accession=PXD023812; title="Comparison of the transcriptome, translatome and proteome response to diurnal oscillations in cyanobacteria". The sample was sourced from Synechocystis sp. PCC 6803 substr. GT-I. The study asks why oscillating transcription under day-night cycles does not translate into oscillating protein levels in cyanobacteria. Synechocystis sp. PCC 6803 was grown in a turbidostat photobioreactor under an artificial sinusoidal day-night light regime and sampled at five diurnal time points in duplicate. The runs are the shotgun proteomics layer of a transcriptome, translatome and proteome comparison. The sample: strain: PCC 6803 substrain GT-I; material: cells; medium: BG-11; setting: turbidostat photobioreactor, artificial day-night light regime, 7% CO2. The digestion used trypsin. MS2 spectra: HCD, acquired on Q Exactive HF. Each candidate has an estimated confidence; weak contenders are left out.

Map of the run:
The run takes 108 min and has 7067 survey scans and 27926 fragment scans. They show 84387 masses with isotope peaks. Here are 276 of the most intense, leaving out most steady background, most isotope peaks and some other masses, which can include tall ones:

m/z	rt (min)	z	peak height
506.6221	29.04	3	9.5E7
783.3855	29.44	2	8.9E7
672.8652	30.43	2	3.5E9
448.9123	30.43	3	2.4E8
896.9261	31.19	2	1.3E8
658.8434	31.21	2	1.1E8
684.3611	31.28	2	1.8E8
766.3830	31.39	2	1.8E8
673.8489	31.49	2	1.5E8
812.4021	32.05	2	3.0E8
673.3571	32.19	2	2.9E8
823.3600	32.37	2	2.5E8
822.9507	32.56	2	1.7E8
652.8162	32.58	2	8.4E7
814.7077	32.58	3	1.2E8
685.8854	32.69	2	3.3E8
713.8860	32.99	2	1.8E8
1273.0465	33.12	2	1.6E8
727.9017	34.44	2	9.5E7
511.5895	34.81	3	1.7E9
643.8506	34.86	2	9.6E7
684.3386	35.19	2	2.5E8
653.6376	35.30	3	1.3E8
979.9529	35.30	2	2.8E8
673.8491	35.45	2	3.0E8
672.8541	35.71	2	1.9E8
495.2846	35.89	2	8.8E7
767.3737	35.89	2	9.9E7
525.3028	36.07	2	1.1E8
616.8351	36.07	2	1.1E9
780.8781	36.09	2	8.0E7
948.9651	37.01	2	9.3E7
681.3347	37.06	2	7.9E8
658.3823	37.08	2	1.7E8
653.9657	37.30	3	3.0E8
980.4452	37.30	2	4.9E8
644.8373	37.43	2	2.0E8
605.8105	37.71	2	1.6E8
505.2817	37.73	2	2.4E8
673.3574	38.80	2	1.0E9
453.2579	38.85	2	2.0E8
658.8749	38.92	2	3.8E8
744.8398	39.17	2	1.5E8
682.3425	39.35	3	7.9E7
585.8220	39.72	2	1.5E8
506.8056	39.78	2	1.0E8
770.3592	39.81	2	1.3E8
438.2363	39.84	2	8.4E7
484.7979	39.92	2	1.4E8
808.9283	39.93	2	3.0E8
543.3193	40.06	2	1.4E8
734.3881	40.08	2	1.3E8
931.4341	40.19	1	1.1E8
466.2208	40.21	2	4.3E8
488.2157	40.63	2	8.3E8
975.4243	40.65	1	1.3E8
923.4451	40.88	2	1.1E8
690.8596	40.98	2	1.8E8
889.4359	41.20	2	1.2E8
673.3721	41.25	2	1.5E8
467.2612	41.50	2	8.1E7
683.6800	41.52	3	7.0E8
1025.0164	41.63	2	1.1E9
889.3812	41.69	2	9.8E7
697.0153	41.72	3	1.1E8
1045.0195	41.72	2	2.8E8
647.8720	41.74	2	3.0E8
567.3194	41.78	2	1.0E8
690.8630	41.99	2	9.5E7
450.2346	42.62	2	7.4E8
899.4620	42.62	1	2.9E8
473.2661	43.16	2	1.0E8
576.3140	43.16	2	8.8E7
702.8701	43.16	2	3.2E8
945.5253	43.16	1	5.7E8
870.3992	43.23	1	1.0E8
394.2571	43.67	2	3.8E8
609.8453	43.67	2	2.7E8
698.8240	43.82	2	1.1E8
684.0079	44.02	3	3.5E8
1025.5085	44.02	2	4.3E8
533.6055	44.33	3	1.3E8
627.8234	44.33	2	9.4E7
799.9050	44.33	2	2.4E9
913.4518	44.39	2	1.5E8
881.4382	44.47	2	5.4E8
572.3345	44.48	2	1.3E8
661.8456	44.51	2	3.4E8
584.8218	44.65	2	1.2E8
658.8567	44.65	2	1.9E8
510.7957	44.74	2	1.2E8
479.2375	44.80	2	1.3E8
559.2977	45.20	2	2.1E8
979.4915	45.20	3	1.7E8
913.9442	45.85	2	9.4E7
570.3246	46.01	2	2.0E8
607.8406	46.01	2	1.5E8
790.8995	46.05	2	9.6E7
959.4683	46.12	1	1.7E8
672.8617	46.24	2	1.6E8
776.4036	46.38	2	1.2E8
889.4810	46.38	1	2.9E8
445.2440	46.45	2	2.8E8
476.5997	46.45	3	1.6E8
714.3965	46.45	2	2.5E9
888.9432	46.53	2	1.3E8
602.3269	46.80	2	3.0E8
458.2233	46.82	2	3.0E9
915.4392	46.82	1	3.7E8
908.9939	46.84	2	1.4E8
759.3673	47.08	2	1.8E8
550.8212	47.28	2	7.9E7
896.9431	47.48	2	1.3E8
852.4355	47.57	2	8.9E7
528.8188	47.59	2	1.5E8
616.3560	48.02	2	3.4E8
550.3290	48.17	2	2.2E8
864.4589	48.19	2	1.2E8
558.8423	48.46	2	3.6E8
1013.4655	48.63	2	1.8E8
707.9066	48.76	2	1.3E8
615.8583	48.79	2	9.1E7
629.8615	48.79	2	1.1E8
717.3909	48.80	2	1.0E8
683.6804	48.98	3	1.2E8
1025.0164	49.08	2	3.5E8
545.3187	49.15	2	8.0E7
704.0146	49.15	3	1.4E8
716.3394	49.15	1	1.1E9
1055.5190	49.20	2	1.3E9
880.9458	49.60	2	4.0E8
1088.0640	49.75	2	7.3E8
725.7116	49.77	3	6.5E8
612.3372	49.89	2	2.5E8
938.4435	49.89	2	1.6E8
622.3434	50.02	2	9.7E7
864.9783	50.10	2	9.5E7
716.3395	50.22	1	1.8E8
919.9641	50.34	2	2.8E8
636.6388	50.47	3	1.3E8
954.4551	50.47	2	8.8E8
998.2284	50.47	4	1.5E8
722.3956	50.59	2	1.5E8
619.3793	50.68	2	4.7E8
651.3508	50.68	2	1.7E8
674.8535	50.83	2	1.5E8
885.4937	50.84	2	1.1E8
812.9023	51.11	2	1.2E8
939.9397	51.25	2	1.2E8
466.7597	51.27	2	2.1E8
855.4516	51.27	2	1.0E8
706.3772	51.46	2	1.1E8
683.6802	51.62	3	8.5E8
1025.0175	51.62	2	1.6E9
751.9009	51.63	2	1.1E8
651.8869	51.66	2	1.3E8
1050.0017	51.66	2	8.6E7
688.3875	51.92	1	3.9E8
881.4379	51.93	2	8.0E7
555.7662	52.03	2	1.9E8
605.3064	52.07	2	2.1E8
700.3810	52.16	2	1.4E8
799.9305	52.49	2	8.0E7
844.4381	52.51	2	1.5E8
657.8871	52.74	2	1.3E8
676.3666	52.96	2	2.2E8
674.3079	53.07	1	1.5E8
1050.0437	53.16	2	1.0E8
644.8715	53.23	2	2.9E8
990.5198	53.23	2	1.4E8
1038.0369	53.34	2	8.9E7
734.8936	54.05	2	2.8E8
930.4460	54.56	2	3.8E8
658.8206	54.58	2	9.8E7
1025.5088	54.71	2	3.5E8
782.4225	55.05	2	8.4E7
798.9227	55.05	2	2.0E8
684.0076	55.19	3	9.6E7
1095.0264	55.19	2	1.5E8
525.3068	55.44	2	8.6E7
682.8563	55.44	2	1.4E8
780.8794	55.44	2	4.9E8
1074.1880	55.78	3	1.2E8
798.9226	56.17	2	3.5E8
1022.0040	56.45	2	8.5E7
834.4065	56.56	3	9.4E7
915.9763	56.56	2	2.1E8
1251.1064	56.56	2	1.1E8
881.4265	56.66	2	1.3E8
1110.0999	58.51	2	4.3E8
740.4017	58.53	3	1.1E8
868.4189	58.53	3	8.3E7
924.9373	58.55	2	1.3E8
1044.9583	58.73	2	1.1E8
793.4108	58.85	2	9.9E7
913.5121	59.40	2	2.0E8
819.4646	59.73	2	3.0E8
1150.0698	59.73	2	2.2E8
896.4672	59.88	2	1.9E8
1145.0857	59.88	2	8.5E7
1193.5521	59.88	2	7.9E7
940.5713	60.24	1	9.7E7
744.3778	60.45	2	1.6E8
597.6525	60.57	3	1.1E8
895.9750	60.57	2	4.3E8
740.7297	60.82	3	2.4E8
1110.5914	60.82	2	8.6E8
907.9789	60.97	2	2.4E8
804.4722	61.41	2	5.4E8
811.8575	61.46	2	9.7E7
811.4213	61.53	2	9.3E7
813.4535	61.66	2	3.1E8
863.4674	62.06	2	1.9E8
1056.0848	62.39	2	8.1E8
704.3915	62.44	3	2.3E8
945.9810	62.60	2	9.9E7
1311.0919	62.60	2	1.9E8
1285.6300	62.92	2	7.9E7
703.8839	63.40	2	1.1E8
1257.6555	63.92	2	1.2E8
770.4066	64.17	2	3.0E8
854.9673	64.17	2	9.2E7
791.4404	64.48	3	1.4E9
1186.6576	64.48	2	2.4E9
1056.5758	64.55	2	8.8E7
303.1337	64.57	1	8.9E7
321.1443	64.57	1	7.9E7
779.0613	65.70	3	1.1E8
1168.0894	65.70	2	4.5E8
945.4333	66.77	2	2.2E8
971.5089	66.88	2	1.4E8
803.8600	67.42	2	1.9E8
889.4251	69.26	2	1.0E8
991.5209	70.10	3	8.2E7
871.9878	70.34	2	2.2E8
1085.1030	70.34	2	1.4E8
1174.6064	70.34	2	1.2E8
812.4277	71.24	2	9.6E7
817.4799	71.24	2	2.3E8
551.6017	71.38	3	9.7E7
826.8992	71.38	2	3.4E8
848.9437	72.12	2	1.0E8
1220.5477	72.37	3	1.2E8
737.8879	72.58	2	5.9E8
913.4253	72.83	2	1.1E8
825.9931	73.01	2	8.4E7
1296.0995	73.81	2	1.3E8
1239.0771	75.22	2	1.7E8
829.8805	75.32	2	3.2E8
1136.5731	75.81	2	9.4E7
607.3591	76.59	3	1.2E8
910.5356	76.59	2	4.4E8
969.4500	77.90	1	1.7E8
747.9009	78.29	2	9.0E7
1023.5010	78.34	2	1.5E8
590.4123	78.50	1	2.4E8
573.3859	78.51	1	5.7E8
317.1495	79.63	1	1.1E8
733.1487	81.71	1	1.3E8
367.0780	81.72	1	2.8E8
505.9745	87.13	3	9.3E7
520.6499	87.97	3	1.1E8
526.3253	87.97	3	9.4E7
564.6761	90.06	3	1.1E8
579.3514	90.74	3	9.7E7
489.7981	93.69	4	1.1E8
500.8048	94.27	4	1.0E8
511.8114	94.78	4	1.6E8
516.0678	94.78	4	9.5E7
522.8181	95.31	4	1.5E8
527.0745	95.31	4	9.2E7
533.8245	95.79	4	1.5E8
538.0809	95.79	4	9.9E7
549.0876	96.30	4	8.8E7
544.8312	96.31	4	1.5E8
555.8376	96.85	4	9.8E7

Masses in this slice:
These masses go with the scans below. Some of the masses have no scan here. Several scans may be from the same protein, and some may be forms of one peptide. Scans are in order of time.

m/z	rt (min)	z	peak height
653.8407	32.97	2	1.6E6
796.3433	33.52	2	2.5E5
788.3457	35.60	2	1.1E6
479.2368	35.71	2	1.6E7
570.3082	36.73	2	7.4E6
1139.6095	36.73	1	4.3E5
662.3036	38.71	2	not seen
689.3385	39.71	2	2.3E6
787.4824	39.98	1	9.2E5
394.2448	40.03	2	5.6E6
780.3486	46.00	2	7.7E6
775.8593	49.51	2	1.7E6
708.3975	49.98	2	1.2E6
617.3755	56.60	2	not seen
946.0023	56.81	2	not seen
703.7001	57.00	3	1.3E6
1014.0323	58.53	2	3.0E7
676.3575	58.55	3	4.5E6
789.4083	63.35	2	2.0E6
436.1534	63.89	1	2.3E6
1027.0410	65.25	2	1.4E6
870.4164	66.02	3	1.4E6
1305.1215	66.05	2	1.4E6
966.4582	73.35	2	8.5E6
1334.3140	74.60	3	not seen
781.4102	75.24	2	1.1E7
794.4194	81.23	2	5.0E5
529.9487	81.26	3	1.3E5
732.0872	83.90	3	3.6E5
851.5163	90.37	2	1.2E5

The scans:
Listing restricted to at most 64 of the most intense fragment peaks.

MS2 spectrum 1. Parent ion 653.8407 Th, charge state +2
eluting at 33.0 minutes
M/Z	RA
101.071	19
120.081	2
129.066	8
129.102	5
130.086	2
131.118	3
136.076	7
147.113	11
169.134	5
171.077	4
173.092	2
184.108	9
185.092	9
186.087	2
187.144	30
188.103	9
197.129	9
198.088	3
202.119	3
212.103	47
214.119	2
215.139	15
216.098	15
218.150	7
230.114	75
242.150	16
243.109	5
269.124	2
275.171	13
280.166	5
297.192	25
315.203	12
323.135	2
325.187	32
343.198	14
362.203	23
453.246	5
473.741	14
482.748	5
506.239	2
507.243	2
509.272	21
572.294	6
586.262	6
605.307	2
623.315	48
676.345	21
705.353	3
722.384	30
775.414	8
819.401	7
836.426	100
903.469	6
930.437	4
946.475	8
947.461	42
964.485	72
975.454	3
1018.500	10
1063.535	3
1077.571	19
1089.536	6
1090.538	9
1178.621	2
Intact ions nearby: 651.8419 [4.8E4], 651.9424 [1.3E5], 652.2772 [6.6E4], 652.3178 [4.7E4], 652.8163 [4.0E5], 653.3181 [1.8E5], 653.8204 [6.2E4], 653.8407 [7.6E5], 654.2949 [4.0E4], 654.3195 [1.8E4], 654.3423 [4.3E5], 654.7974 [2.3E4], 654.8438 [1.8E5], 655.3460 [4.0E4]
Interpretation: GATLQNVNFSGAK
Reliability: firm
Protein: Slr0719 protein (slr0719, Q55201)
Fragment annotation: a2 101.071, imm. F 120.081, b2 129.066, y1-H2O 129.102, y1-NH3 130.086, y1 147.113, int. AT 173.092, int. TL-CO 187.144, int. TL-H2O 197.129, a3 202.119, b3-H2O 212.103, int. NV 214.119, int. TL 215.139, y2 218.150, b3 230.114, int. LQ 242.150, int. QN 243.109, y3 275.171, a4 315.203, b4-H2O 325.187, b4 343.198, y4 362.203, b5-H2O 453.246, y9-H2O++ 473.741, y9++ 482.748, y5 509.272, y6-H2O 605.307, y6 623.315, y7-NH3 705.353, y7 722.384, y8-NH3 819.401, y8 836.426, y9-H2O 946.475, y9-NH3 947.461, y9 964.485, y10 1077.571, b11 1089.536, y11 1178.621
Likely interfering peptide: NTADQVAVEAMR (2+), giving b2 216.098, y4 506.239, y6 676.345, y7 775.414, y8 903.469, y9 1018.500

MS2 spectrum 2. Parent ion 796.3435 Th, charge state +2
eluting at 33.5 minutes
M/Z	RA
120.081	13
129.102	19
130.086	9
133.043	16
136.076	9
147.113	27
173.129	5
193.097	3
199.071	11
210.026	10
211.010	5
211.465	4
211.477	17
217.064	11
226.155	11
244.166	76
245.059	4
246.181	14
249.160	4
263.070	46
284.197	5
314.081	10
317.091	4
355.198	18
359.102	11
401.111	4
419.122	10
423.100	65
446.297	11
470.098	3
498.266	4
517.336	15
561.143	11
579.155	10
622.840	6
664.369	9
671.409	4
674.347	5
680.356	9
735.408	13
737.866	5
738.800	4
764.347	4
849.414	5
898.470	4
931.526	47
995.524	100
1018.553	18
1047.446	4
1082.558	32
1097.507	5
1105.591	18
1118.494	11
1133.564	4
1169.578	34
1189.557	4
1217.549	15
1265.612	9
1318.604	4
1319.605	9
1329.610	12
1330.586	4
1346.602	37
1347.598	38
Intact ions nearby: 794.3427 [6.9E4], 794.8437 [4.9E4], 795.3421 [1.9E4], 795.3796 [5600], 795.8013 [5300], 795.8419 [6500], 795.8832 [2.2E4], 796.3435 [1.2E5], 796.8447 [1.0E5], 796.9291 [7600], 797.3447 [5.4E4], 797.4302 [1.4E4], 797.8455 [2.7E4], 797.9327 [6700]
Interpretation: M(ox)DC(cam)SSPYAM(ox)ASLVK
Reliability: firm
Protein: Phosphoglucomutase (pgm, P74643)
Fragment annotation: y1-H2O 129.102, y1-NH3 130.086, imm. C(cam) 133.043, imm. Y 136.076, y1 147.113, b2-CH4SO 199.071, b2-H2O 245.059, y2 246.181, b2 263.070, b3-CH4SO 359.102, b3 423.100, y4 446.297, y9++ 498.266, y5 517.336, b5-H2O 579.155, y6 664.369, y7-CH4SO 671.409, y7 735.408, p-CH4SO++ 764.347, y8 898.470, y9-CH4SO 931.526, y9 995.524, y10-CH4SO 1018.553, y10 1082.558, y11-CH4SO 1105.591, y11 1169.578, y12-CH4SO 1265.612, y12 1329.610

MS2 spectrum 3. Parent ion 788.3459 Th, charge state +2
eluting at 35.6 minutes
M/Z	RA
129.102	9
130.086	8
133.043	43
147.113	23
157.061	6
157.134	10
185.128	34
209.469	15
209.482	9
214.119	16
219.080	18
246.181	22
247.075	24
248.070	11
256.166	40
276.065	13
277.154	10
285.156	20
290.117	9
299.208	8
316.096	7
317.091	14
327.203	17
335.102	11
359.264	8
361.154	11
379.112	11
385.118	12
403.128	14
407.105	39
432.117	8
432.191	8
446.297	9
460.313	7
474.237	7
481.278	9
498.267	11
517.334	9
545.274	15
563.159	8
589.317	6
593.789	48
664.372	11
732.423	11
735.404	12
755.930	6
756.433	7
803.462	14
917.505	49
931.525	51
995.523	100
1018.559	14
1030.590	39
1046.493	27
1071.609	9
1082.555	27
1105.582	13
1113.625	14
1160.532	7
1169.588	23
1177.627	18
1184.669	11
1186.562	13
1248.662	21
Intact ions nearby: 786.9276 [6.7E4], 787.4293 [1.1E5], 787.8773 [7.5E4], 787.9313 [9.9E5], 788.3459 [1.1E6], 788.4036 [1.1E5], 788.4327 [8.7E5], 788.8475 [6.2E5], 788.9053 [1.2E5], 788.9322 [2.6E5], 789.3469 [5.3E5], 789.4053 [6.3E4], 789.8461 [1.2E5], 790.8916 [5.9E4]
Relative to scan 2, the neutral mass is about 16.00 Da lighter. The peaks in common include scan 2's y4, y5, y6, y7, y9, y9++, y10 and y11. Moved by the same mass: scan 2's b2 to 247.075, b3 to 407.105.
Interpretation: MDC(cam)SSPYAM(ox)ASLVK
Reliability: firm
Protein: Phosphoglucomutase (pgm, P74643)
Fragment annotation: y1-H2O 129.102, y1-NH3 130.086, imm. C(cam) 133.043, y1 147.113, a2 219.080, y2 246.181, b2 247.075, int. AM(ox)A 290.117, int. C(cam)SS-H2O 317.091, int. C(cam)SS 335.102, y3 359.264, a3 379.112, b3 407.105, y4 446.297, y9++ 498.267, y5 517.334, b5-H2O 563.159, y6 664.372, y7 735.404, y9-CH4SO 931.525, y9 995.523, y10-CH4SO 1018.559, y10 1082.555, y11-CH4SO 1105.582, y11 1169.588
Likely interfering peptide: IAAAAM(ox)INANSATIVK (2+), giving b2 185.128, b3 256.166, b4 327.203, y4 460.313, b6 545.274, y7 732.423, y8 803.462, y9 917.505, y10 1030.590, y11 1177.627, y12 1248.662

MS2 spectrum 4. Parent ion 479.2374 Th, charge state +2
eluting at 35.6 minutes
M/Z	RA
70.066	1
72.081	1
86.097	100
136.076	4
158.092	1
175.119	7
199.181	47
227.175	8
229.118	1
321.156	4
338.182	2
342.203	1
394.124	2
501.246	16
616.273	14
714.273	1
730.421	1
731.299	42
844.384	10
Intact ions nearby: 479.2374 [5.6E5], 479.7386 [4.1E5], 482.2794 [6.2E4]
Interpretation: LLDDYYR
Reliability: firm
Protein: Phosphoglucomutase (pgm, P74643)
Fragment annotation: imm. L/I 86.097, imm. Y 136.076, y1-NH3 158.092, y1 175.119, a2 199.181, b2 227.175, int. LD 229.118, y2-NH3 321.156, y2 338.182, b3 342.203, int. DDY 394.124, y3 501.246, y4 616.273, y5-NH3 714.273, y5 731.299, y6 844.384

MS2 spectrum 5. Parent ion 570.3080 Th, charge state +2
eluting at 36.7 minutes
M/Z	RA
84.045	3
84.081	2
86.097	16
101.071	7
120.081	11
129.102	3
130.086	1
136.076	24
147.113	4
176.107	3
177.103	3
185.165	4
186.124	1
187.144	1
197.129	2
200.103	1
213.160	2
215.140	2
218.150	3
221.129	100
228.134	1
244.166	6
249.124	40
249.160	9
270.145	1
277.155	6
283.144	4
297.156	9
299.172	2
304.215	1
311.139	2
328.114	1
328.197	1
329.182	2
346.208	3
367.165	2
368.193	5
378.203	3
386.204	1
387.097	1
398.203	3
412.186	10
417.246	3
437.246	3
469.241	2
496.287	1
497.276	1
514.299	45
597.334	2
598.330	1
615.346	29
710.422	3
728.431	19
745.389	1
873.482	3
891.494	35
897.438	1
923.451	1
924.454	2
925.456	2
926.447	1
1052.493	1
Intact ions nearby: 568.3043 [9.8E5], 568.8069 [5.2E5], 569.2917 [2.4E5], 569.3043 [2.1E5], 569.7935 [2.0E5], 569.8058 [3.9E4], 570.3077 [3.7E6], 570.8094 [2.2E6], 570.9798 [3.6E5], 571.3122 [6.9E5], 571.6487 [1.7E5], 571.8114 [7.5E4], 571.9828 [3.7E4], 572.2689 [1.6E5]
Interpretation: TFYLTPAQAK
Reliability: firm
Protein: Putative ATP-dependent Clp protease proteolytic subunit-like (clpR, P74466)
Fragment annotation: imm. Q-NH3 84.045, imm. K-NH3 84.081, imm. L/I 86.097, imm. Q 101.071, imm. F 120.081, y1-H2O 129.102, y1-NH3 130.086, imm. Y 136.076, y1 147.113, int. LT-CO 187.144, int. LT-H2O 197.129, int. AQ 200.103, int. LT 215.140, y2 218.150, a2 221.129, b2 249.124, int. YL-CO 249.160, int. TPA 270.145, int. YL 277.155, int. FY-CO 283.144, int. PAQ 297.156, y6-H2O++ 299.172, int. FY 311.139, y3-H2O 328.197, y3-NH3 329.182, y3 346.208, int. PAQA 368.193, int. YLT 378.203, int. TPAQ 398.203, b3 412.186, y4 417.246, y8-H2O++ 437.246, y5-NH3 497.276, y5 514.299, y6-H2O 597.334, y6 615.346, y7-H2O 710.422, y7 728.431, y8-H2O 873.482, y8 891.494

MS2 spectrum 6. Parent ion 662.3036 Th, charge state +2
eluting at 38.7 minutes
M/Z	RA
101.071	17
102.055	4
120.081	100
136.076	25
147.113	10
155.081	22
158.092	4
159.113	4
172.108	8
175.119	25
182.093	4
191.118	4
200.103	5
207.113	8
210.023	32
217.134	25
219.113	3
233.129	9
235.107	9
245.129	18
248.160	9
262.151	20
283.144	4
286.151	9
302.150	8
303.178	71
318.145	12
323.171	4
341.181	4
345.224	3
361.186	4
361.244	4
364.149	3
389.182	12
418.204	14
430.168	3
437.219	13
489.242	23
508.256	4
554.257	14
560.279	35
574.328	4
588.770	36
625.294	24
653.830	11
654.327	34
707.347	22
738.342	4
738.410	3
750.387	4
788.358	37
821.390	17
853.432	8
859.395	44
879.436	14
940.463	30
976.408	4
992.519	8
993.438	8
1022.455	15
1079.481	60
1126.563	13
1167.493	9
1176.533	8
Interpretation: FPGYAYAYESR
Reliability: firm
Protein: Slr1071 protein (slr1071, P72907)
Fragment annotation: imm. E 102.055, imm. F 120.081, imm. Y 136.076, int. PG 155.081, y1-NH3 158.092, y1 175.119, int. YA-CO 207.113, a2 217.134, int. YA 235.107, b2 245.129, y2 262.151, b3 302.150, int. PGY 318.145, int. AYE 364.149, int. PGYA 389.182, y4 554.257, y10++ 588.770, y5 625.294, y6 788.358, y7 859.395, y8 1022.455, y9 1079.481, y10 1176.533

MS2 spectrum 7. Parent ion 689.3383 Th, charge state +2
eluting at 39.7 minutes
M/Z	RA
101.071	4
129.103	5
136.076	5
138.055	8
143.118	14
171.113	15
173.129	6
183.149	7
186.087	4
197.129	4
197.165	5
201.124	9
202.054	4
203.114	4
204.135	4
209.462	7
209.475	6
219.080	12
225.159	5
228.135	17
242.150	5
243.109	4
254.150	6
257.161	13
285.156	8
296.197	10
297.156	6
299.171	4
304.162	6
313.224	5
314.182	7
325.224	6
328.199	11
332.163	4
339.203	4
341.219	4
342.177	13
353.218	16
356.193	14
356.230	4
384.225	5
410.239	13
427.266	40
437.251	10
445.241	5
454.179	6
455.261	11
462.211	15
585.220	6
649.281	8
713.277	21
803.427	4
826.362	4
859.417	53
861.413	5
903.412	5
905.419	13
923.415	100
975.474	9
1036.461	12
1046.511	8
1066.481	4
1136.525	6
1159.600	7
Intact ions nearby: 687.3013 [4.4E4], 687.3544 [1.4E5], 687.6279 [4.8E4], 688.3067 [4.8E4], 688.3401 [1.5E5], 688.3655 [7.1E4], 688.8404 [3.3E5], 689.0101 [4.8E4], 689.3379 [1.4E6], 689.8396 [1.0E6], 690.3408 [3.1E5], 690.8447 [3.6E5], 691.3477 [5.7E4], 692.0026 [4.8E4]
Interpretation: GLAGGVPIGAMM(ox)C(cam)K
Reliability: good
Protein: Acetylornithine aminotransferase (argD, P73133)
Fragment annotation: y1-H2O 129.103, a2 143.118, b2 171.113, int. AGG 186.087, b3 242.150, int. GVP 254.150, int. AGGV 285.156, b4 299.171, a5 328.199, int. PIGA 339.203, b5 356.193, a6 427.266, b6-H2O 437.251, y3 454.179, b6 455.261, y8++ 462.211, y4 585.220, y6-CH4SO 649.281, y6 713.277, y7 826.362, y8-CH4SO 859.417, y8 923.415, y11 1136.525

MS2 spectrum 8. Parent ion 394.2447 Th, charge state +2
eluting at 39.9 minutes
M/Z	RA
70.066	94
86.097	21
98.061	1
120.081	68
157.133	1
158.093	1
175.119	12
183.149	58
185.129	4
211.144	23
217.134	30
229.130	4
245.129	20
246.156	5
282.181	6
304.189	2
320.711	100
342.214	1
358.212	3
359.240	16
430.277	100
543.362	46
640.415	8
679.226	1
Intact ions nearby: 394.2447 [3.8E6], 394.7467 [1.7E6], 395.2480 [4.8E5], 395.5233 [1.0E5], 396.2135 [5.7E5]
Interpretation: FPIAIAR
Reliability: firm
Protein: Acetylornithine aminotransferase (argD, P73133)
Fragment annotation: imm. P 70.066, imm. L/I 86.097, imm. F 120.081, int. IA-CO 157.133, y1-NH3 158.093, y1 175.119, int. PI-CO 183.149, int. IA 185.129, int. PI 211.144, a2 217.134, y2-NH3 229.130, b2 245.129, y2 246.156, int. PIA 282.181, y6++ 320.711, y3-NH3 342.214, b3 358.212, y3 359.240, y4 430.277, y5 543.362, y6 640.415

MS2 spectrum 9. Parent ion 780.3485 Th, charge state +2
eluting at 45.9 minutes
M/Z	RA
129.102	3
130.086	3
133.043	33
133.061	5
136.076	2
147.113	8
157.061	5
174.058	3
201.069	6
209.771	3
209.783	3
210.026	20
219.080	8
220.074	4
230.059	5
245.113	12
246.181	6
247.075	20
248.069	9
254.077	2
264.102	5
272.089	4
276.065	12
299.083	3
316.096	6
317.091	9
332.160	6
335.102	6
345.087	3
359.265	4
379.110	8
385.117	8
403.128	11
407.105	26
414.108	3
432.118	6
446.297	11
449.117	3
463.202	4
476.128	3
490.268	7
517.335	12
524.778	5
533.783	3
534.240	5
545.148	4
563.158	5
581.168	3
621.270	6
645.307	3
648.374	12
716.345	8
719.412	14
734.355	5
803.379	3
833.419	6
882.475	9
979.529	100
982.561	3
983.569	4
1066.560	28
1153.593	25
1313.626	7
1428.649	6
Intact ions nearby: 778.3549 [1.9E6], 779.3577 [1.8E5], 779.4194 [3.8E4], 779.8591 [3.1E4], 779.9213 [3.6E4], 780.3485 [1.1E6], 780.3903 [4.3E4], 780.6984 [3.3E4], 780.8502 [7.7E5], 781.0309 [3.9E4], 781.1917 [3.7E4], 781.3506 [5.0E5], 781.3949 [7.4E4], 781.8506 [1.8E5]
Against scan 3, the neutral mass is about 15.99 Da lighter. The peaks in common include that scan's b2, b3, y1, y2, y3, y4 and y5. Shifted by that mass, divided by the ion's charge: scan 3's y6 to 648.374, y7 to 719.412, y9 to 979.529, y9++ to 490.268, y10 to 1066.560.
Interpretation: MDC(cam)SSPYAMASLVK
Reliability: firm
Protein: Phosphoglucomutase (pgm, P74643)
Fragment annotation: y1-H2O 129.102, y1-NH3 130.086, imm. C(cam) 133.043, imm. Y 136.076, y1 147.113, a2 219.080, int. C(cam)S-CO 220.074, int. C(cam)S-H2O 230.059, y2 246.181, b2 247.075, int. C(cam)S 248.069, int. DC(cam) 276.065, int. C(cam)SS-H2O 317.091, int. PYA 332.160, int. C(cam)SS 335.102, y3 359.265, a3 379.110, b3 407.105, y4 446.297, int. PYAM 463.202, b4-H2O 476.128, y9++ 490.268, y5 517.335, y10-H2O++ 524.778, y10++ 533.783, int. PYAMA 534.240, b5-H2O 563.158, b5 581.168, int. PYAMAS 621.270, y6 648.374, y7 719.412, y8 882.475, y9 979.529, y10 1066.560, y11 1153.593, y12 1313.626, y13 1428.649

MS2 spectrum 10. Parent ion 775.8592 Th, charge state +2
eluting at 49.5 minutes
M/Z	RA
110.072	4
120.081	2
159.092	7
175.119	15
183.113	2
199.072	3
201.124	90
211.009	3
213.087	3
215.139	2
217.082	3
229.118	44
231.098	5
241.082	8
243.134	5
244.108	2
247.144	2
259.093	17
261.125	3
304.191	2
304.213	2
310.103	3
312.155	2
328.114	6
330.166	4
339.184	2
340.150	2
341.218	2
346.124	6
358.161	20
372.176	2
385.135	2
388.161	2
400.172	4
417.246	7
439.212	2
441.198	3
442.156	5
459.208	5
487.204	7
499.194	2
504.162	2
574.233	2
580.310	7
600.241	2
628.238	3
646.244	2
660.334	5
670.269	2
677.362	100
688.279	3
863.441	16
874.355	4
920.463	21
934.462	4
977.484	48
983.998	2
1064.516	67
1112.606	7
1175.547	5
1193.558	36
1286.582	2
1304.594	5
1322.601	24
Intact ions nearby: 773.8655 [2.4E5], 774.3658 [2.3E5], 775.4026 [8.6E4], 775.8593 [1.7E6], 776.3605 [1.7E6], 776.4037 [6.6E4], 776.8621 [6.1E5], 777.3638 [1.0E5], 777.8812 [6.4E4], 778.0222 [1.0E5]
Interpretation: DIEESGGWPYIER
Reliability: firm
Protein: Slr0443 protein (slr0443, P74379)
Fragment annotation: imm. W 159.092, y1 175.119, int. ES-H2O 199.072, a2 201.124, int. IE-CO 215.139, int. ES 217.082, b2 229.118, int. EE-CO 231.098, int. EE-H2O 241.082, int. IE 243.134, int. GW 244.108, int. EE 259.093, int. PY 261.125, int. EES-H2O 328.114, a3 330.166, b3-H2O 340.150, int. EES 346.124, b3 358.161, int. IEE 372.176, int. SGGW 388.161, y3 417.246, a4 459.208, b4 487.204, b5 574.233, y4 580.310, y5-NH3 660.334, b7-H2O 670.269, y5 677.362, b7 688.279, y6 863.441, b8 874.355, y7 920.463, y8 977.484, y9 1064.516, y10-H2O 1175.547, y10 1193.558, y11-H2O 1304.594, y11 1322.601

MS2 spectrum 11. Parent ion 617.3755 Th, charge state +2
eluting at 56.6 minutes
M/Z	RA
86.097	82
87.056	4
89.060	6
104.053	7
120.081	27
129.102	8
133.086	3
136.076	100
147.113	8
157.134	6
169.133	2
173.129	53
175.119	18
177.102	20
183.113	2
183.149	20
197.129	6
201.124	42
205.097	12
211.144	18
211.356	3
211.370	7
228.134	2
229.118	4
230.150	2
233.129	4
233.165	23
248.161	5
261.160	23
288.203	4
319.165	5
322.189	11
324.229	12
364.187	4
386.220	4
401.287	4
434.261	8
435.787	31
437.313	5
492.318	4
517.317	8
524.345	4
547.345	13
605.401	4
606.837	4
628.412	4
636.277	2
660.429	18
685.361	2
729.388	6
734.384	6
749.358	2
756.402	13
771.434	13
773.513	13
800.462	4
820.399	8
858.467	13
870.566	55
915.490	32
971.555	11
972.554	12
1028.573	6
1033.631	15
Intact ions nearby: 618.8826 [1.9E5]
Interpretation: SLYPLILSVTK
Reliability: firm
Protein: Dihydroorotate dehydrogenase (quinone) (pyrD, P74782)
Fragment annotation: imm. L/I 86.097, y1-H2O 129.102, imm. Y 136.076, y1 147.113, a2 173.129, b2-H2O 183.113, int. PL-CO 183.149, b2 201.124, int. PL 211.144, y2-H2O 230.150, y2 248.161, int. PLI 324.229, b3 364.187, y4 434.261, y8++ 435.787, int. PLIL 437.313, y9++ 517.317, int. PLILS 524.345, y5 547.345, y6 660.429, y7 773.513, y8 870.566, y9 1033.631

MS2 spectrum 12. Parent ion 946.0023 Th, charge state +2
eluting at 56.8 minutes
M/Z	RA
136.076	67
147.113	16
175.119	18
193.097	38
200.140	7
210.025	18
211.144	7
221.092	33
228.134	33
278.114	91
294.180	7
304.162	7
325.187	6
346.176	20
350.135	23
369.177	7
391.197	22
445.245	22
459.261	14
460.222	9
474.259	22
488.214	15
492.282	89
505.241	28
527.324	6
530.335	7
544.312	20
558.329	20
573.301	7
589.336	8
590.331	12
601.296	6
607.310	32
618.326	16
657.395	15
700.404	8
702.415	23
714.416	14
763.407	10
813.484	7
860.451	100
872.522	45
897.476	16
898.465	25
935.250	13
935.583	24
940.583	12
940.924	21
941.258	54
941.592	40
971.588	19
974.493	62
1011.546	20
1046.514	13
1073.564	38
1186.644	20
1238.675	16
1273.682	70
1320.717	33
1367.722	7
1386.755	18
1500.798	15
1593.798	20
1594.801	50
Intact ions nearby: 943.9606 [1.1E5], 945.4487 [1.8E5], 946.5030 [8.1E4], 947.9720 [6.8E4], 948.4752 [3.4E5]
Interpretation: YNLNISLVNPGVDPTFK
Reliability: firm
Protein: Phosphoglucomutase (pgm, P74643)
Fragment annotation: imm. Y 136.076, y1 147.113, int. NL-CO 200.140, int. NL 228.134, b2 278.114, y2 294.180, int. PTF 346.176, int. PGVD 369.177, b3 391.197, b4-NH3 488.214, y4 492.282, b4 505.241, a5 590.331, b5-NH3 601.296, y5 607.310, b5 618.326, y7 763.407, y8 860.451, y9 974.493, y10 1073.564, y11 1186.644, y12 1273.682, y13 1386.755, y14 1500.798

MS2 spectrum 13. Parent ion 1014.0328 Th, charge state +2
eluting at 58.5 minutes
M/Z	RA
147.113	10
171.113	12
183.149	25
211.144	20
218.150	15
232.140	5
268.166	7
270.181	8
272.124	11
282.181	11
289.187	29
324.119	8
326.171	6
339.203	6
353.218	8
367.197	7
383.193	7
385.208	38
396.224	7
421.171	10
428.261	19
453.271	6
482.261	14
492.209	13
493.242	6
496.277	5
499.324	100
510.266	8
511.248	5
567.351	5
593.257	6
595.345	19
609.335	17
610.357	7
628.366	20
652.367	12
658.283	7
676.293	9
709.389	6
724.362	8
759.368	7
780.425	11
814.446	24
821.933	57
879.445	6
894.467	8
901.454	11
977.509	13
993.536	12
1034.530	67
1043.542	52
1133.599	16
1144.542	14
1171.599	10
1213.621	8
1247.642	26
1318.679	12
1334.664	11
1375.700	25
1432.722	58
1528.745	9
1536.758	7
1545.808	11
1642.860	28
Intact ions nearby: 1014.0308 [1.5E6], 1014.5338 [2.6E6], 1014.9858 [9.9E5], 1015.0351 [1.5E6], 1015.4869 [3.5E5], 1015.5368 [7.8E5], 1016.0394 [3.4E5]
Interpretation: LGVDPLGGANVGYWEPIAAK
Reliability: firm
Protein: Phosphoglucomutase (pgm, P74643)
Fragment annotation: y1 147.113, b2 171.113, int. PL-CO 183.149, int. PL 211.144, y2 218.150, int. PLG 268.166, b3 270.181, int. GVD 272.124, int. PIA 282.181, y3 289.187, int. DPL 326.171, int. PIAA 353.218, b4-H2O 367.197, int. DPLG 383.193, b4 385.208, int. PLGGA 396.224, b5 482.261, y5 499.324, int. PLGGAN 510.266, a6 567.351, b6 595.345, y6-H2O 610.357, y6 628.366, b7 652.367, b8 709.389, b9 780.425, y7 814.446, y16++ 821.933, y17++ 879.445, b10 894.467, y8 977.509, b11 993.536, y9 1034.530, y10 1133.599, b13 1213.621, y11 1247.642, y12 1318.679, y13 1375.700, y14 1432.722, b15 1528.745, y15 1545.808, y16 1642.860

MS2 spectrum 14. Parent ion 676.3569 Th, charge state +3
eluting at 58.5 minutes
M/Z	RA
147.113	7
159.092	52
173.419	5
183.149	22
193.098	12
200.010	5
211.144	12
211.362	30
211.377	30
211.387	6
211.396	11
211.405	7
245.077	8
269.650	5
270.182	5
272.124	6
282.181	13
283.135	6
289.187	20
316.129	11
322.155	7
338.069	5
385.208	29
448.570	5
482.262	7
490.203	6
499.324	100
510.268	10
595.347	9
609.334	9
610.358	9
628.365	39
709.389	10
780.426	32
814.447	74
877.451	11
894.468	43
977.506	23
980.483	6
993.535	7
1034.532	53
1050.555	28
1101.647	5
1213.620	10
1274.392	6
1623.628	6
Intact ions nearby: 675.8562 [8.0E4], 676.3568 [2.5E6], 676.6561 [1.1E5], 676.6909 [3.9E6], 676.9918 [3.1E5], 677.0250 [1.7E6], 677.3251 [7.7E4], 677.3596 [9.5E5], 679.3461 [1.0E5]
Same neutral mass as scan 13, in a different charge state and at about the same time. Recurring here: scan 13's b13, y1, y3, y5, y6, y7, y8 and y9.
Interpretation: LGVDPLGGANVGYWEPIAAK
Reliability: firm
Protein: Phosphoglucomutase (pgm, P74643)
Fragment annotation: y1 147.113, imm. W 159.092, int. PL-CO 183.149, int. PL 211.144, b3 270.182, int. GVD 272.124, int. PIA 282.181, y3 289.187, int. WE 316.129, b4 385.208, b5 482.262, y5 499.324, int. PLGGAN 510.268, b6 595.347, y6-H2O 610.358, y6 628.365, b8 709.389, b9 780.426, y7 814.447, b10-NH3 877.451, b10 894.468, y8 977.506, b11 993.535, y9 1034.532, b12 1050.555, b13 1213.620

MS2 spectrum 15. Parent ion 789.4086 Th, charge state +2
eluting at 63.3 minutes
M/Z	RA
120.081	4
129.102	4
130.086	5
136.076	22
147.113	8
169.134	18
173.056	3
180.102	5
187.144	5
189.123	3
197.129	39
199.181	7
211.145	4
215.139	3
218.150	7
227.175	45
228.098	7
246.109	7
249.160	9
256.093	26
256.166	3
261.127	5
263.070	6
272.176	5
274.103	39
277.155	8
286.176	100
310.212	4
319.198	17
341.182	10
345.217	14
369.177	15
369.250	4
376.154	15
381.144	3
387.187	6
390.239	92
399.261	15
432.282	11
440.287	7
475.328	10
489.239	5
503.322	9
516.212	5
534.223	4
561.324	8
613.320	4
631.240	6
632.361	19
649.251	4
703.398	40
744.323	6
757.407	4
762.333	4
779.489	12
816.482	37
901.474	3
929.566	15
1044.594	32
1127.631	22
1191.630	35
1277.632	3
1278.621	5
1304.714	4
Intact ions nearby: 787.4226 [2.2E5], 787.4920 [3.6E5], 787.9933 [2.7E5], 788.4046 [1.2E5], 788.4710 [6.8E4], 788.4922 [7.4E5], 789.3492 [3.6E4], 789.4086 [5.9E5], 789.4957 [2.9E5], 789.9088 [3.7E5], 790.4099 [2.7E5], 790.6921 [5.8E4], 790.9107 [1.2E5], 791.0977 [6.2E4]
Interpretation: DGTIM(ox)DLLAAEITAK
Reliability: firm
Protein: Phosphoglucomutase (pgm, P74643)
Fragment annotation: y1-H2O 129.102, y1-NH3 130.086, y1 147.113, b2 173.056, int. TI-CO 187.144, int. TI-H2O 197.129, int. LL-CO 199.181, int. TI 215.139, y2 218.150, int. LL 227.175, a3 246.109, b3-H2O 256.093, int. LAA 256.166, int. IM(ox) 261.127, int. M(ox)D 263.070, b3 274.103, int. ITA 286.176, y3 319.198, b4-H2O 369.177, int. LLAA 369.250, int. IM(ox)D 376.154, b4 387.187, y4 432.282, int. IM(ox)DL 489.239, b5-H2O 516.212, b5 534.223, y5 561.324, b6-H2O 631.240, y6 632.361, b6 649.251, y7 703.398, b7-H2O 744.323, p-CH4SO++ 757.407, b7 762.333, y8 816.482, y9 929.566, y10 1044.594, y11-CH4SO 1127.631, y11 1191.630, y12 1304.714

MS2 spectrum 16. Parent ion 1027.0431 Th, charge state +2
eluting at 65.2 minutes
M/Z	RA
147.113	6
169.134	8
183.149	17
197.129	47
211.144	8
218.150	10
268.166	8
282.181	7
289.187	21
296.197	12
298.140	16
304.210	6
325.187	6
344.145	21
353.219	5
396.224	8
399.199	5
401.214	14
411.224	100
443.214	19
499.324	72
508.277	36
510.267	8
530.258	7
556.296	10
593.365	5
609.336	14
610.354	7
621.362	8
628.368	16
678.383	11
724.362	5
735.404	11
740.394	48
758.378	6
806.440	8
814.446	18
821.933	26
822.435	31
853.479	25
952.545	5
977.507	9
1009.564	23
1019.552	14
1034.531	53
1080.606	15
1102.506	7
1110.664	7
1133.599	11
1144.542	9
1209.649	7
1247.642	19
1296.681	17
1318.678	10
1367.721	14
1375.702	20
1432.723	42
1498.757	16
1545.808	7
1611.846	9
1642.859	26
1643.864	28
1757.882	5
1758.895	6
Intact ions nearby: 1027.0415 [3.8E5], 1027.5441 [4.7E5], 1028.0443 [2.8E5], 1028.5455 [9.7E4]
Compared with scan 13, this peptide measures about 26.02 Da heavier. Recurring here: scan 13's y10, y11, y12, y13, y14, y15, y16 and y16++. Shifted by that mass: that scan's b2 to 197.129, b3 to 296.197, b4 to 411.224, b5 to 508.277, b6 to 621.362.
Interpretation: (+26)-LGVDPLGGANVGYWEPIAAK
Reliability: good
Protein: Phosphoglucomutase (pgm, P74643)
Fragment annotation: y1 147.113, a2 169.134, int. PL-CO 183.149, b2 197.129, int. PL 211.144, y2 218.150, int. PLG 268.166, int. PIA 282.181, y3 289.187, b3 296.197, int. PLGG 325.187, int. PIAA 353.219, int. PLGGA 396.224, b4 411.224, y5 499.324, b5 508.277, int. PLGGAN 510.267, a6 593.365, y6-H2O 610.354, b6 621.362, y6 628.368, b7 678.383, b8 735.404, b9 806.440, y7 814.446, y16++ 821.933, y16++ M+1 822.435, y8 977.507, b11 1019.552, y9 1034.531, y10 1133.599, y11 1247.642, y12 1318.678, y13 1375.702, y14 1432.723, y15 1545.808, y16 1642.859, y16 M+1 1643.864, y17 1757.882, y17 M+1 1758.895

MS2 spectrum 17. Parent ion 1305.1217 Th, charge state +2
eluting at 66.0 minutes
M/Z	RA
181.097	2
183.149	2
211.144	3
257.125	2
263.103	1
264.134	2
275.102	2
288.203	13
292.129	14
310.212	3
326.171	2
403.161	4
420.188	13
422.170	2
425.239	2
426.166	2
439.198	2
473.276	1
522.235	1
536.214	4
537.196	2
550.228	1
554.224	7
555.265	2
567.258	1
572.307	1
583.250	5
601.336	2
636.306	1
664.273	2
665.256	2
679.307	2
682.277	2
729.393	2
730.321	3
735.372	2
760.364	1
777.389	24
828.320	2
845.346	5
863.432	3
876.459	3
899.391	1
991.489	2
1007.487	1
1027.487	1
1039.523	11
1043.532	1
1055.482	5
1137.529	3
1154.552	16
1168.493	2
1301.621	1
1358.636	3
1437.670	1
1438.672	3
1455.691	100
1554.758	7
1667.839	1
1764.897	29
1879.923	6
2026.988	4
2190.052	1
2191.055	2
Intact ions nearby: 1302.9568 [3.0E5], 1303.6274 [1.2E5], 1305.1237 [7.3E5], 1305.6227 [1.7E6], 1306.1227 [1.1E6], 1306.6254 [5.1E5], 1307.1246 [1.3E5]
Interpretation: YQQYFDPLVPGFDYVPYNDIR
Reliability: firm
Protein: Acetylornithine aminotransferase (argD, P73133)
Fragment annotation: int. PL-CO 183.149, int. PL 211.144, int. QQ 257.125, int. FD 263.103, a2 264.134, b2-NH3 275.102, y2 288.203, b2 292.129, int. PLV 310.212, int. DPL 326.171, b3-NH3 403.161, b3 420.188, int. DPLV 425.239, int. YFD 426.166, int. QYF 439.198, int. QYFD 554.224, int. QQYF 567.258, b4 583.250, int. PGFDYV 679.307, b5 730.321, y6-NH3 760.364, y6 777.389, b6-NH3 828.320, b6 845.346, y7 876.459, a8 1027.487, y8 1039.523, b8 1055.482, b9-NH3 1137.529, b9 1154.552, y10 1301.621, y11 1358.636, b12-NH3 1438.672, b12 1455.691, y13 1554.758, y14 1667.839, y15 1764.897, y16 1879.923, y17 2026.988, y18 2190.052, y18 M+1 2191.055

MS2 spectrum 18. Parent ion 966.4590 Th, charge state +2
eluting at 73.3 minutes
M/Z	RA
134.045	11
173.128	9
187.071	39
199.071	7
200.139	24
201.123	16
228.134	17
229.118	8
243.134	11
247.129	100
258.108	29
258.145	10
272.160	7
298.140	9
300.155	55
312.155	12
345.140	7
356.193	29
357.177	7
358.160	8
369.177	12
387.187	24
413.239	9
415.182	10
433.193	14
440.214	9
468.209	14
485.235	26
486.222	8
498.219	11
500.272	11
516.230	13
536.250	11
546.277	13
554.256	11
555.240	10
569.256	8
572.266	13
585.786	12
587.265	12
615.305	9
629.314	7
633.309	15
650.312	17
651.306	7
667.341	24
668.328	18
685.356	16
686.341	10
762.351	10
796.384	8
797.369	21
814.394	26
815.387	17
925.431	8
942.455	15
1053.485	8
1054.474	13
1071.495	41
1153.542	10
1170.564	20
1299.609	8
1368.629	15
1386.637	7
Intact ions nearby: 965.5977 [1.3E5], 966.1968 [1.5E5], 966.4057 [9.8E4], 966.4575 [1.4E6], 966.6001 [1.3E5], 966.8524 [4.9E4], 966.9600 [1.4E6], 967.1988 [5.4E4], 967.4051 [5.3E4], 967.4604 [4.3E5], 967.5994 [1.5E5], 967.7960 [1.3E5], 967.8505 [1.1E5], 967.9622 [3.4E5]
Interpretation: NLQESLEQEVESLGELD
Reliability: firm
Protein: Slr0443 protein (slr0443, P74379)
Fragment annotation: y1 134.045, int. SL-CO 173.128, int. GE 187.071, a2 200.139, int. SL 201.123, b2 228.134, y2-H2O 229.118, int. LE 243.134, y2 247.129, int. QE 258.108, int. SLG 258.145, int. LGE 300.155, int. QES 345.140, b3 356.193, int. QEV 357.177, y3-H2O 358.160, int. ESLG 387.187, int. LGEL 413.239, y4-H2O 415.182, y4 433.193, b4-NH3 468.209, b4 485.235, int. EQEV 486.222, y5 546.277, b5-H2O 554.256, b5-NH3 555.240, b5 572.266, y6 633.309, b6-H2O 667.341, b6-NH3 668.328, b6 685.356, y7 762.351, b7-H2O 796.384, b7-NH3 797.369, b7 814.394, b8-NH3 925.431, b8 942.455, b9-H2O 1053.485, b9-NH3 1054.474, b9 1071.495, b10-NH3 1153.542, b10 1170.564, b11 1299.609, b12-H2O 1368.629, b12 1386.637

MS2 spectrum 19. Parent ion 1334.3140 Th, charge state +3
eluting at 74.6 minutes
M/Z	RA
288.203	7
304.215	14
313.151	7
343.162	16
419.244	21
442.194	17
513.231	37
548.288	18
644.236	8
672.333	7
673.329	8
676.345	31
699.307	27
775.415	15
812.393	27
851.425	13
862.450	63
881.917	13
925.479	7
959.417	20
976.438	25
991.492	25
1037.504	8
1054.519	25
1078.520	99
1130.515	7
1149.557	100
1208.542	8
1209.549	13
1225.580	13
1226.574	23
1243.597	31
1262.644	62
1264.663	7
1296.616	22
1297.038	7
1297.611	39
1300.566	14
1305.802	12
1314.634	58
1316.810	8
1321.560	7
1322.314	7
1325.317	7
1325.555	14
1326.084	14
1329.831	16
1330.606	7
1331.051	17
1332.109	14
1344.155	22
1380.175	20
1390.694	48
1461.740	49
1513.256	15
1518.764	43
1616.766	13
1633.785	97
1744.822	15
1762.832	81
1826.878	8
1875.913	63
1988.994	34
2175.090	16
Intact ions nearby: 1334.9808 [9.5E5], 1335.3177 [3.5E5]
Interpretation: VENLSFGDNPGLAPSQEAWLLEN(deam)GAQLASESVQEMLR
Reliability: firm
Protein: Slr0719 protein (slr0719, Q55201)
Fragment annotation: y2 288.203, int. PSQ 313.151, b3 343.162, y3 419.244, int. PSQE 442.194, int. PSQEA 513.231, y4 548.288, b6-H2O 672.333, y5 676.345, int. PSQEAW 699.307, y6 775.415, y7 862.450, y16++ 881.917, b9-NH3 959.417, b9 976.438, y8 991.492, y9 1078.520, b11 1130.515, y10 1149.557, b12-H2O 1225.580, b12-NH3 1226.574, b12 1243.597, y11 1262.644, b13-H2O 1296.616, b13-NH3 1297.611, b13 1314.634, y24++ 1344.155, y12 1390.694, y13 1461.740, y28++ 1513.256, y14 1518.764, y15-NH3 1616.766, y15 1633.785, y16-H2O 1744.822, y16 1762.832, b18 1826.878, y17 1875.913, y18 1988.994, y19 2175.090

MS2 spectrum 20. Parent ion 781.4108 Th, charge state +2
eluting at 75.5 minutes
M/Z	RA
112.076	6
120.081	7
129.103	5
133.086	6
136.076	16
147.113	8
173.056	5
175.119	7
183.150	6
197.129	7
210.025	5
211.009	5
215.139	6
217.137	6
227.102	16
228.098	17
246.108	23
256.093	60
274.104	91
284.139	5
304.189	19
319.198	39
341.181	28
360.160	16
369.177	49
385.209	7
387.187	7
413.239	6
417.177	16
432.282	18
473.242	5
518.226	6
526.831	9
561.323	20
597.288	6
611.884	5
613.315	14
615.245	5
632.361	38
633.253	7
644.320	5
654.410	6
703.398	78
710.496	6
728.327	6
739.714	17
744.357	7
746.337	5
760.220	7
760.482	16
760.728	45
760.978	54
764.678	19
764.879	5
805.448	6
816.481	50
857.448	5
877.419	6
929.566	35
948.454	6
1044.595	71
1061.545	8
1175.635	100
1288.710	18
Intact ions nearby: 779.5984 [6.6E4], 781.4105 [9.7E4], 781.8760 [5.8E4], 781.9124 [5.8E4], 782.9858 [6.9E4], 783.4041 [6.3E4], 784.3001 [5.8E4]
Relative to scan 15, the neutral mass is about 16.00 Da lighter. The peaks in common include scan 15's y3, y4, y5, y6, y7, y8, y9 and y10. Moved by the same mass: scan 15's b5 to 518.226, b6 to 633.253, b7 to 746.337, y11 to 1175.635, y12 to 1288.710.
Interpretation: DGTIMDLLAAEITAK
Reliability: firm
Protein: Phosphoglucomutase (pgm, P74643)
Fragment annotation: y1-H2O 129.103, y1 147.113, b2 173.056, int. TI-H2O 197.129, int. TI 215.139, a3 246.108, b3-H2O 256.093, b3 274.104, y3 319.198, int. IMD 360.160, b4-H2O 369.177, int. LAAE 385.209, b4 387.187, int. DLLA 413.239, y4 432.282, int. IMDL 473.242, b5 518.226, y5 561.323, b6-H2O 615.245, y6 632.361, b6 633.253, y7 703.398, b7-H2O 728.327, b7 746.337, y8 816.481, y9 929.566, y10 1044.595, y11 1175.635, y12 1288.710

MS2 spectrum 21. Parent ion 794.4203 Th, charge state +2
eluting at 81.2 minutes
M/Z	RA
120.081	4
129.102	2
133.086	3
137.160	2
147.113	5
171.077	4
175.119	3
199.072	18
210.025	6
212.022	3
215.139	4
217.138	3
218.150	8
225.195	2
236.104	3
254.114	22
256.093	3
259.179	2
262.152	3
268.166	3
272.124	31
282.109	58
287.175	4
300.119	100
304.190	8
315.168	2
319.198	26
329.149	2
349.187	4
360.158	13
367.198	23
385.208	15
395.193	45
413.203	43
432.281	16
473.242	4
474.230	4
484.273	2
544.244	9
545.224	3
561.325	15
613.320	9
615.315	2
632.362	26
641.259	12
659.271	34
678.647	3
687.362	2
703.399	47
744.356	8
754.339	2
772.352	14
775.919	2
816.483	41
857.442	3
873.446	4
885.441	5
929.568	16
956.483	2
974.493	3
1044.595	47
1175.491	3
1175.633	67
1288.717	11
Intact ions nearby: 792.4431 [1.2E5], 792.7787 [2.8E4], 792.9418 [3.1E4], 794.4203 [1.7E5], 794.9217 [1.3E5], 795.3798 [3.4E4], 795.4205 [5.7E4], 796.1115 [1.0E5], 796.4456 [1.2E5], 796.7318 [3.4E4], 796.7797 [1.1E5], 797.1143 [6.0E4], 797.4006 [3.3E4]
Against scan 20, the neutral mass is about 26.02 Da heavier. The peaks in common include that scan's y5, y6, y7, y8, y9, y10, y11 and y12. Moved by the same mass: scan 20's b2 to 199.072, b3 to 300.119, b4 to 413.203, b5 to 544.244, b6 to 659.271.
Interpretation: (+26)-DGTIMDLLAAEITAK
Reliability: good
Protein: Phosphoglucomutase (pgm, P74643)
Fragment annotation: y1-H2O 129.102, y1 147.113, a2 171.077, b2 199.072, int. TI 215.139, y2 218.150, a3 272.124, b3-H2O 282.109, b3 300.119, y3 319.198, int. IMD 360.158, a4 385.208, b4-H2O 395.193, b4 413.203, y4 432.281, int. IMDL 473.242, b5 544.244, y5 561.325, y6 632.362, b6-H2O 641.259, b6 659.271, y7 703.399, a7 744.356, b7-H2O 754.339, b7 772.352, y8 816.483, a8 857.442, b8 885.441, y9 929.568, b9 956.483, y10 1044.595, y11 1175.633, y12 1288.717

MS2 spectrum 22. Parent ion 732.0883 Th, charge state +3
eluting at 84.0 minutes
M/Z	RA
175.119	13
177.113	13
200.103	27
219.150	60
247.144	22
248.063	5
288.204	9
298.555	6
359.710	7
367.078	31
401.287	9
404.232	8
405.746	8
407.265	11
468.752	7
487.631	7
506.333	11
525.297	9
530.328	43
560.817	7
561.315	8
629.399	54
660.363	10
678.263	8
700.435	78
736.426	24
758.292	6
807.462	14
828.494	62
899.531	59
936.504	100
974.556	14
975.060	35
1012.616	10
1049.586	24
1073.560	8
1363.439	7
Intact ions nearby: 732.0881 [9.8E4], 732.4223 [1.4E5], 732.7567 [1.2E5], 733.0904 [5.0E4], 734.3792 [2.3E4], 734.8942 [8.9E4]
Interpretation: FVPPLVVTEAEIAQAVEILR
Reliability: firm
Protein: Acetylornithine aminotransferase (argD, P73133)
Fragment annotation: y1 175.119, int. AQ 200.103, a2 219.150, b2 247.144, y2 288.204, y3 401.287, y7-H2O++ 405.746, int. VPPL 407.265, int. PPLVV 506.333, y4 530.328, y5 629.399, y6 700.435, y7 828.494, y8 899.531, y18++ 974.556, y9 1012.616

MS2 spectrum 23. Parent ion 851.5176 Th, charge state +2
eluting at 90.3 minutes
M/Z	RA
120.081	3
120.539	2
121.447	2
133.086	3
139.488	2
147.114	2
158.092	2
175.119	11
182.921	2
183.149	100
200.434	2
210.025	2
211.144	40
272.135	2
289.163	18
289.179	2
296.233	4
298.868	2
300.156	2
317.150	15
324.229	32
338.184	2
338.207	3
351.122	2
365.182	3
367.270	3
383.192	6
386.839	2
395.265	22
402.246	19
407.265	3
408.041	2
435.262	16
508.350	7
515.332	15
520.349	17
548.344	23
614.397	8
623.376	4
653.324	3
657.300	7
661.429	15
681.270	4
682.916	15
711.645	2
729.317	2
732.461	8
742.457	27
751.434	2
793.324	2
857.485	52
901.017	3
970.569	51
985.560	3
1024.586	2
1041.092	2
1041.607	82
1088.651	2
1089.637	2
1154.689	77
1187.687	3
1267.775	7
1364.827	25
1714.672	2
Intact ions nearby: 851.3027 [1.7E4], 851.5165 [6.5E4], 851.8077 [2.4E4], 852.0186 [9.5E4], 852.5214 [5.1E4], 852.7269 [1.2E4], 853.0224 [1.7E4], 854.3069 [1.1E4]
Interpretation: (pyro)-QIIPILAIDQVIINR
Reliability: firm
Protein: UPF0754 thylakoid membrane protein sll0412 (sll0412, Q55115)
Fragment annotation: y1-NH3 158.092, y1 175.119, int. IP-CO 183.149, int. IP 211.144, y2-NH3 272.135, y2 289.163, int. AID 300.156, int. IIP 324.229, b3 338.207, int. PILA 395.265, y3 402.246, a4 407.265, b4 435.262, int. PILAI 508.350, y4 515.332, a5 520.349, b5 548.344, y5 614.397, int. PILAID 623.376, b6 661.429, y12++ 682.916, b7 732.461, y6 742.457, y7 857.485, y8 970.569, y9-NH3 1024.586, y9 1041.607, y10 1154.689, y11 1267.775, y12 1364.827

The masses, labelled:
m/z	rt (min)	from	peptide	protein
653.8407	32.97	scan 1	GATLQNVNFSGAK	Slr0719 protein (Q55201)
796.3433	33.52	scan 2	M(ox)DC(cam)SSPYAM(ox)ASLVK	pgm
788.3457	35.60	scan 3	MDC(cam)SSPYAM(ox)ASLVK	pgm
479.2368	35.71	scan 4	LLDDYYR	pgm
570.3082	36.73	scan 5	TFYLTPAQAK	clpR
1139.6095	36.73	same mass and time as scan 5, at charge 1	TFYLTPAQAK	clpR
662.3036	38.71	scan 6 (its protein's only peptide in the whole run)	FPGYAYAYESR	Slr1071 protein (P72907) (rests on one peptide)
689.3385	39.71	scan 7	GLAGGVPIGAMM(ox)C(cam)K	argD
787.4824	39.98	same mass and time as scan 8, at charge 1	FPIAIAR	argD
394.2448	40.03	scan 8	FPIAIAR	argD
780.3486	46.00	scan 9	MDC(cam)SSPYAMASLVK	pgm
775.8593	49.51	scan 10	DIEESGGWPYIER	Slr0443 protein (P74379)
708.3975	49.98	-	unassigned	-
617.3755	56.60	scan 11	SLYPLILSVTK	pyrD
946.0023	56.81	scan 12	YNLNISLVNPGVDPTFK	pgm
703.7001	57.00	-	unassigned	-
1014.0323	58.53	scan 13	LGVDPLGGANVGYWEPIAAK	pgm
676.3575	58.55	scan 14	LGVDPLGGANVGYWEPIAAK	pgm
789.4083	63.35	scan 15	DGTIM(ox)DLLAAEITAK	pgm
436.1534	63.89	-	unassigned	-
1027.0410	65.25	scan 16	(+26)-LGVDPLGGANVGYWEPIAAK	pgm
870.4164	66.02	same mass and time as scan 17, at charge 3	YQQYFDPLVPGFDYVPYNDIR	argD
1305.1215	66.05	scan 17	YQQYFDPLVPGFDYVPYNDIR	argD
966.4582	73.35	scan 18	NLQESLEQEVESLGELD	Slr0443 protein (P74379)
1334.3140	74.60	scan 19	VENLSFGDNPGLAPSQEAWLLEN(deam)GAQLASESVQEMLR	Slr0719 protein (Q55201)
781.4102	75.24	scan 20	DGTIMDLLAAEITAK	pgm
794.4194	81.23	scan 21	(+26)-DGTIMDLLAAEITAK	pgm
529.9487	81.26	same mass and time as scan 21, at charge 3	(+26)-DGTIMDLLAAEITAK	pgm
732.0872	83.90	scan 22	FVPPLVVTEAEIAQAVEILR	argD
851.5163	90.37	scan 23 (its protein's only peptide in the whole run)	(pyro)-QIIPILAIDQVIINR	sll0412 (rests on one peptide)

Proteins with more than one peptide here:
- Scans 1 and 19: 2 peptides of Slr0719 protein (slr0719, Q55201). These scans cover residues 339-388 of its 388 residues.
- Scans 2, 3, 4, 9, 12, 13, 14, 15, 16, 20 and 21: 5 peptides of Phosphoglucomutase (pgm, P74643). These scans cover residues 40-46, 253-289, 301-314 and 433-447 of its 567 residues.
- Scans 7, 8, 17 and 22: 4 peptides of Acetylornithine aminotransferase (argD, P73133). These scans cover residues 42-48, 176-196, 281-294 and 403-422 of its 429 residues.
- Scans 10 and 18: 2 peptides of Slr0443 protein (slr0443, P74379). These scans cover residues 88-100 and 109-125 of its 125 residues.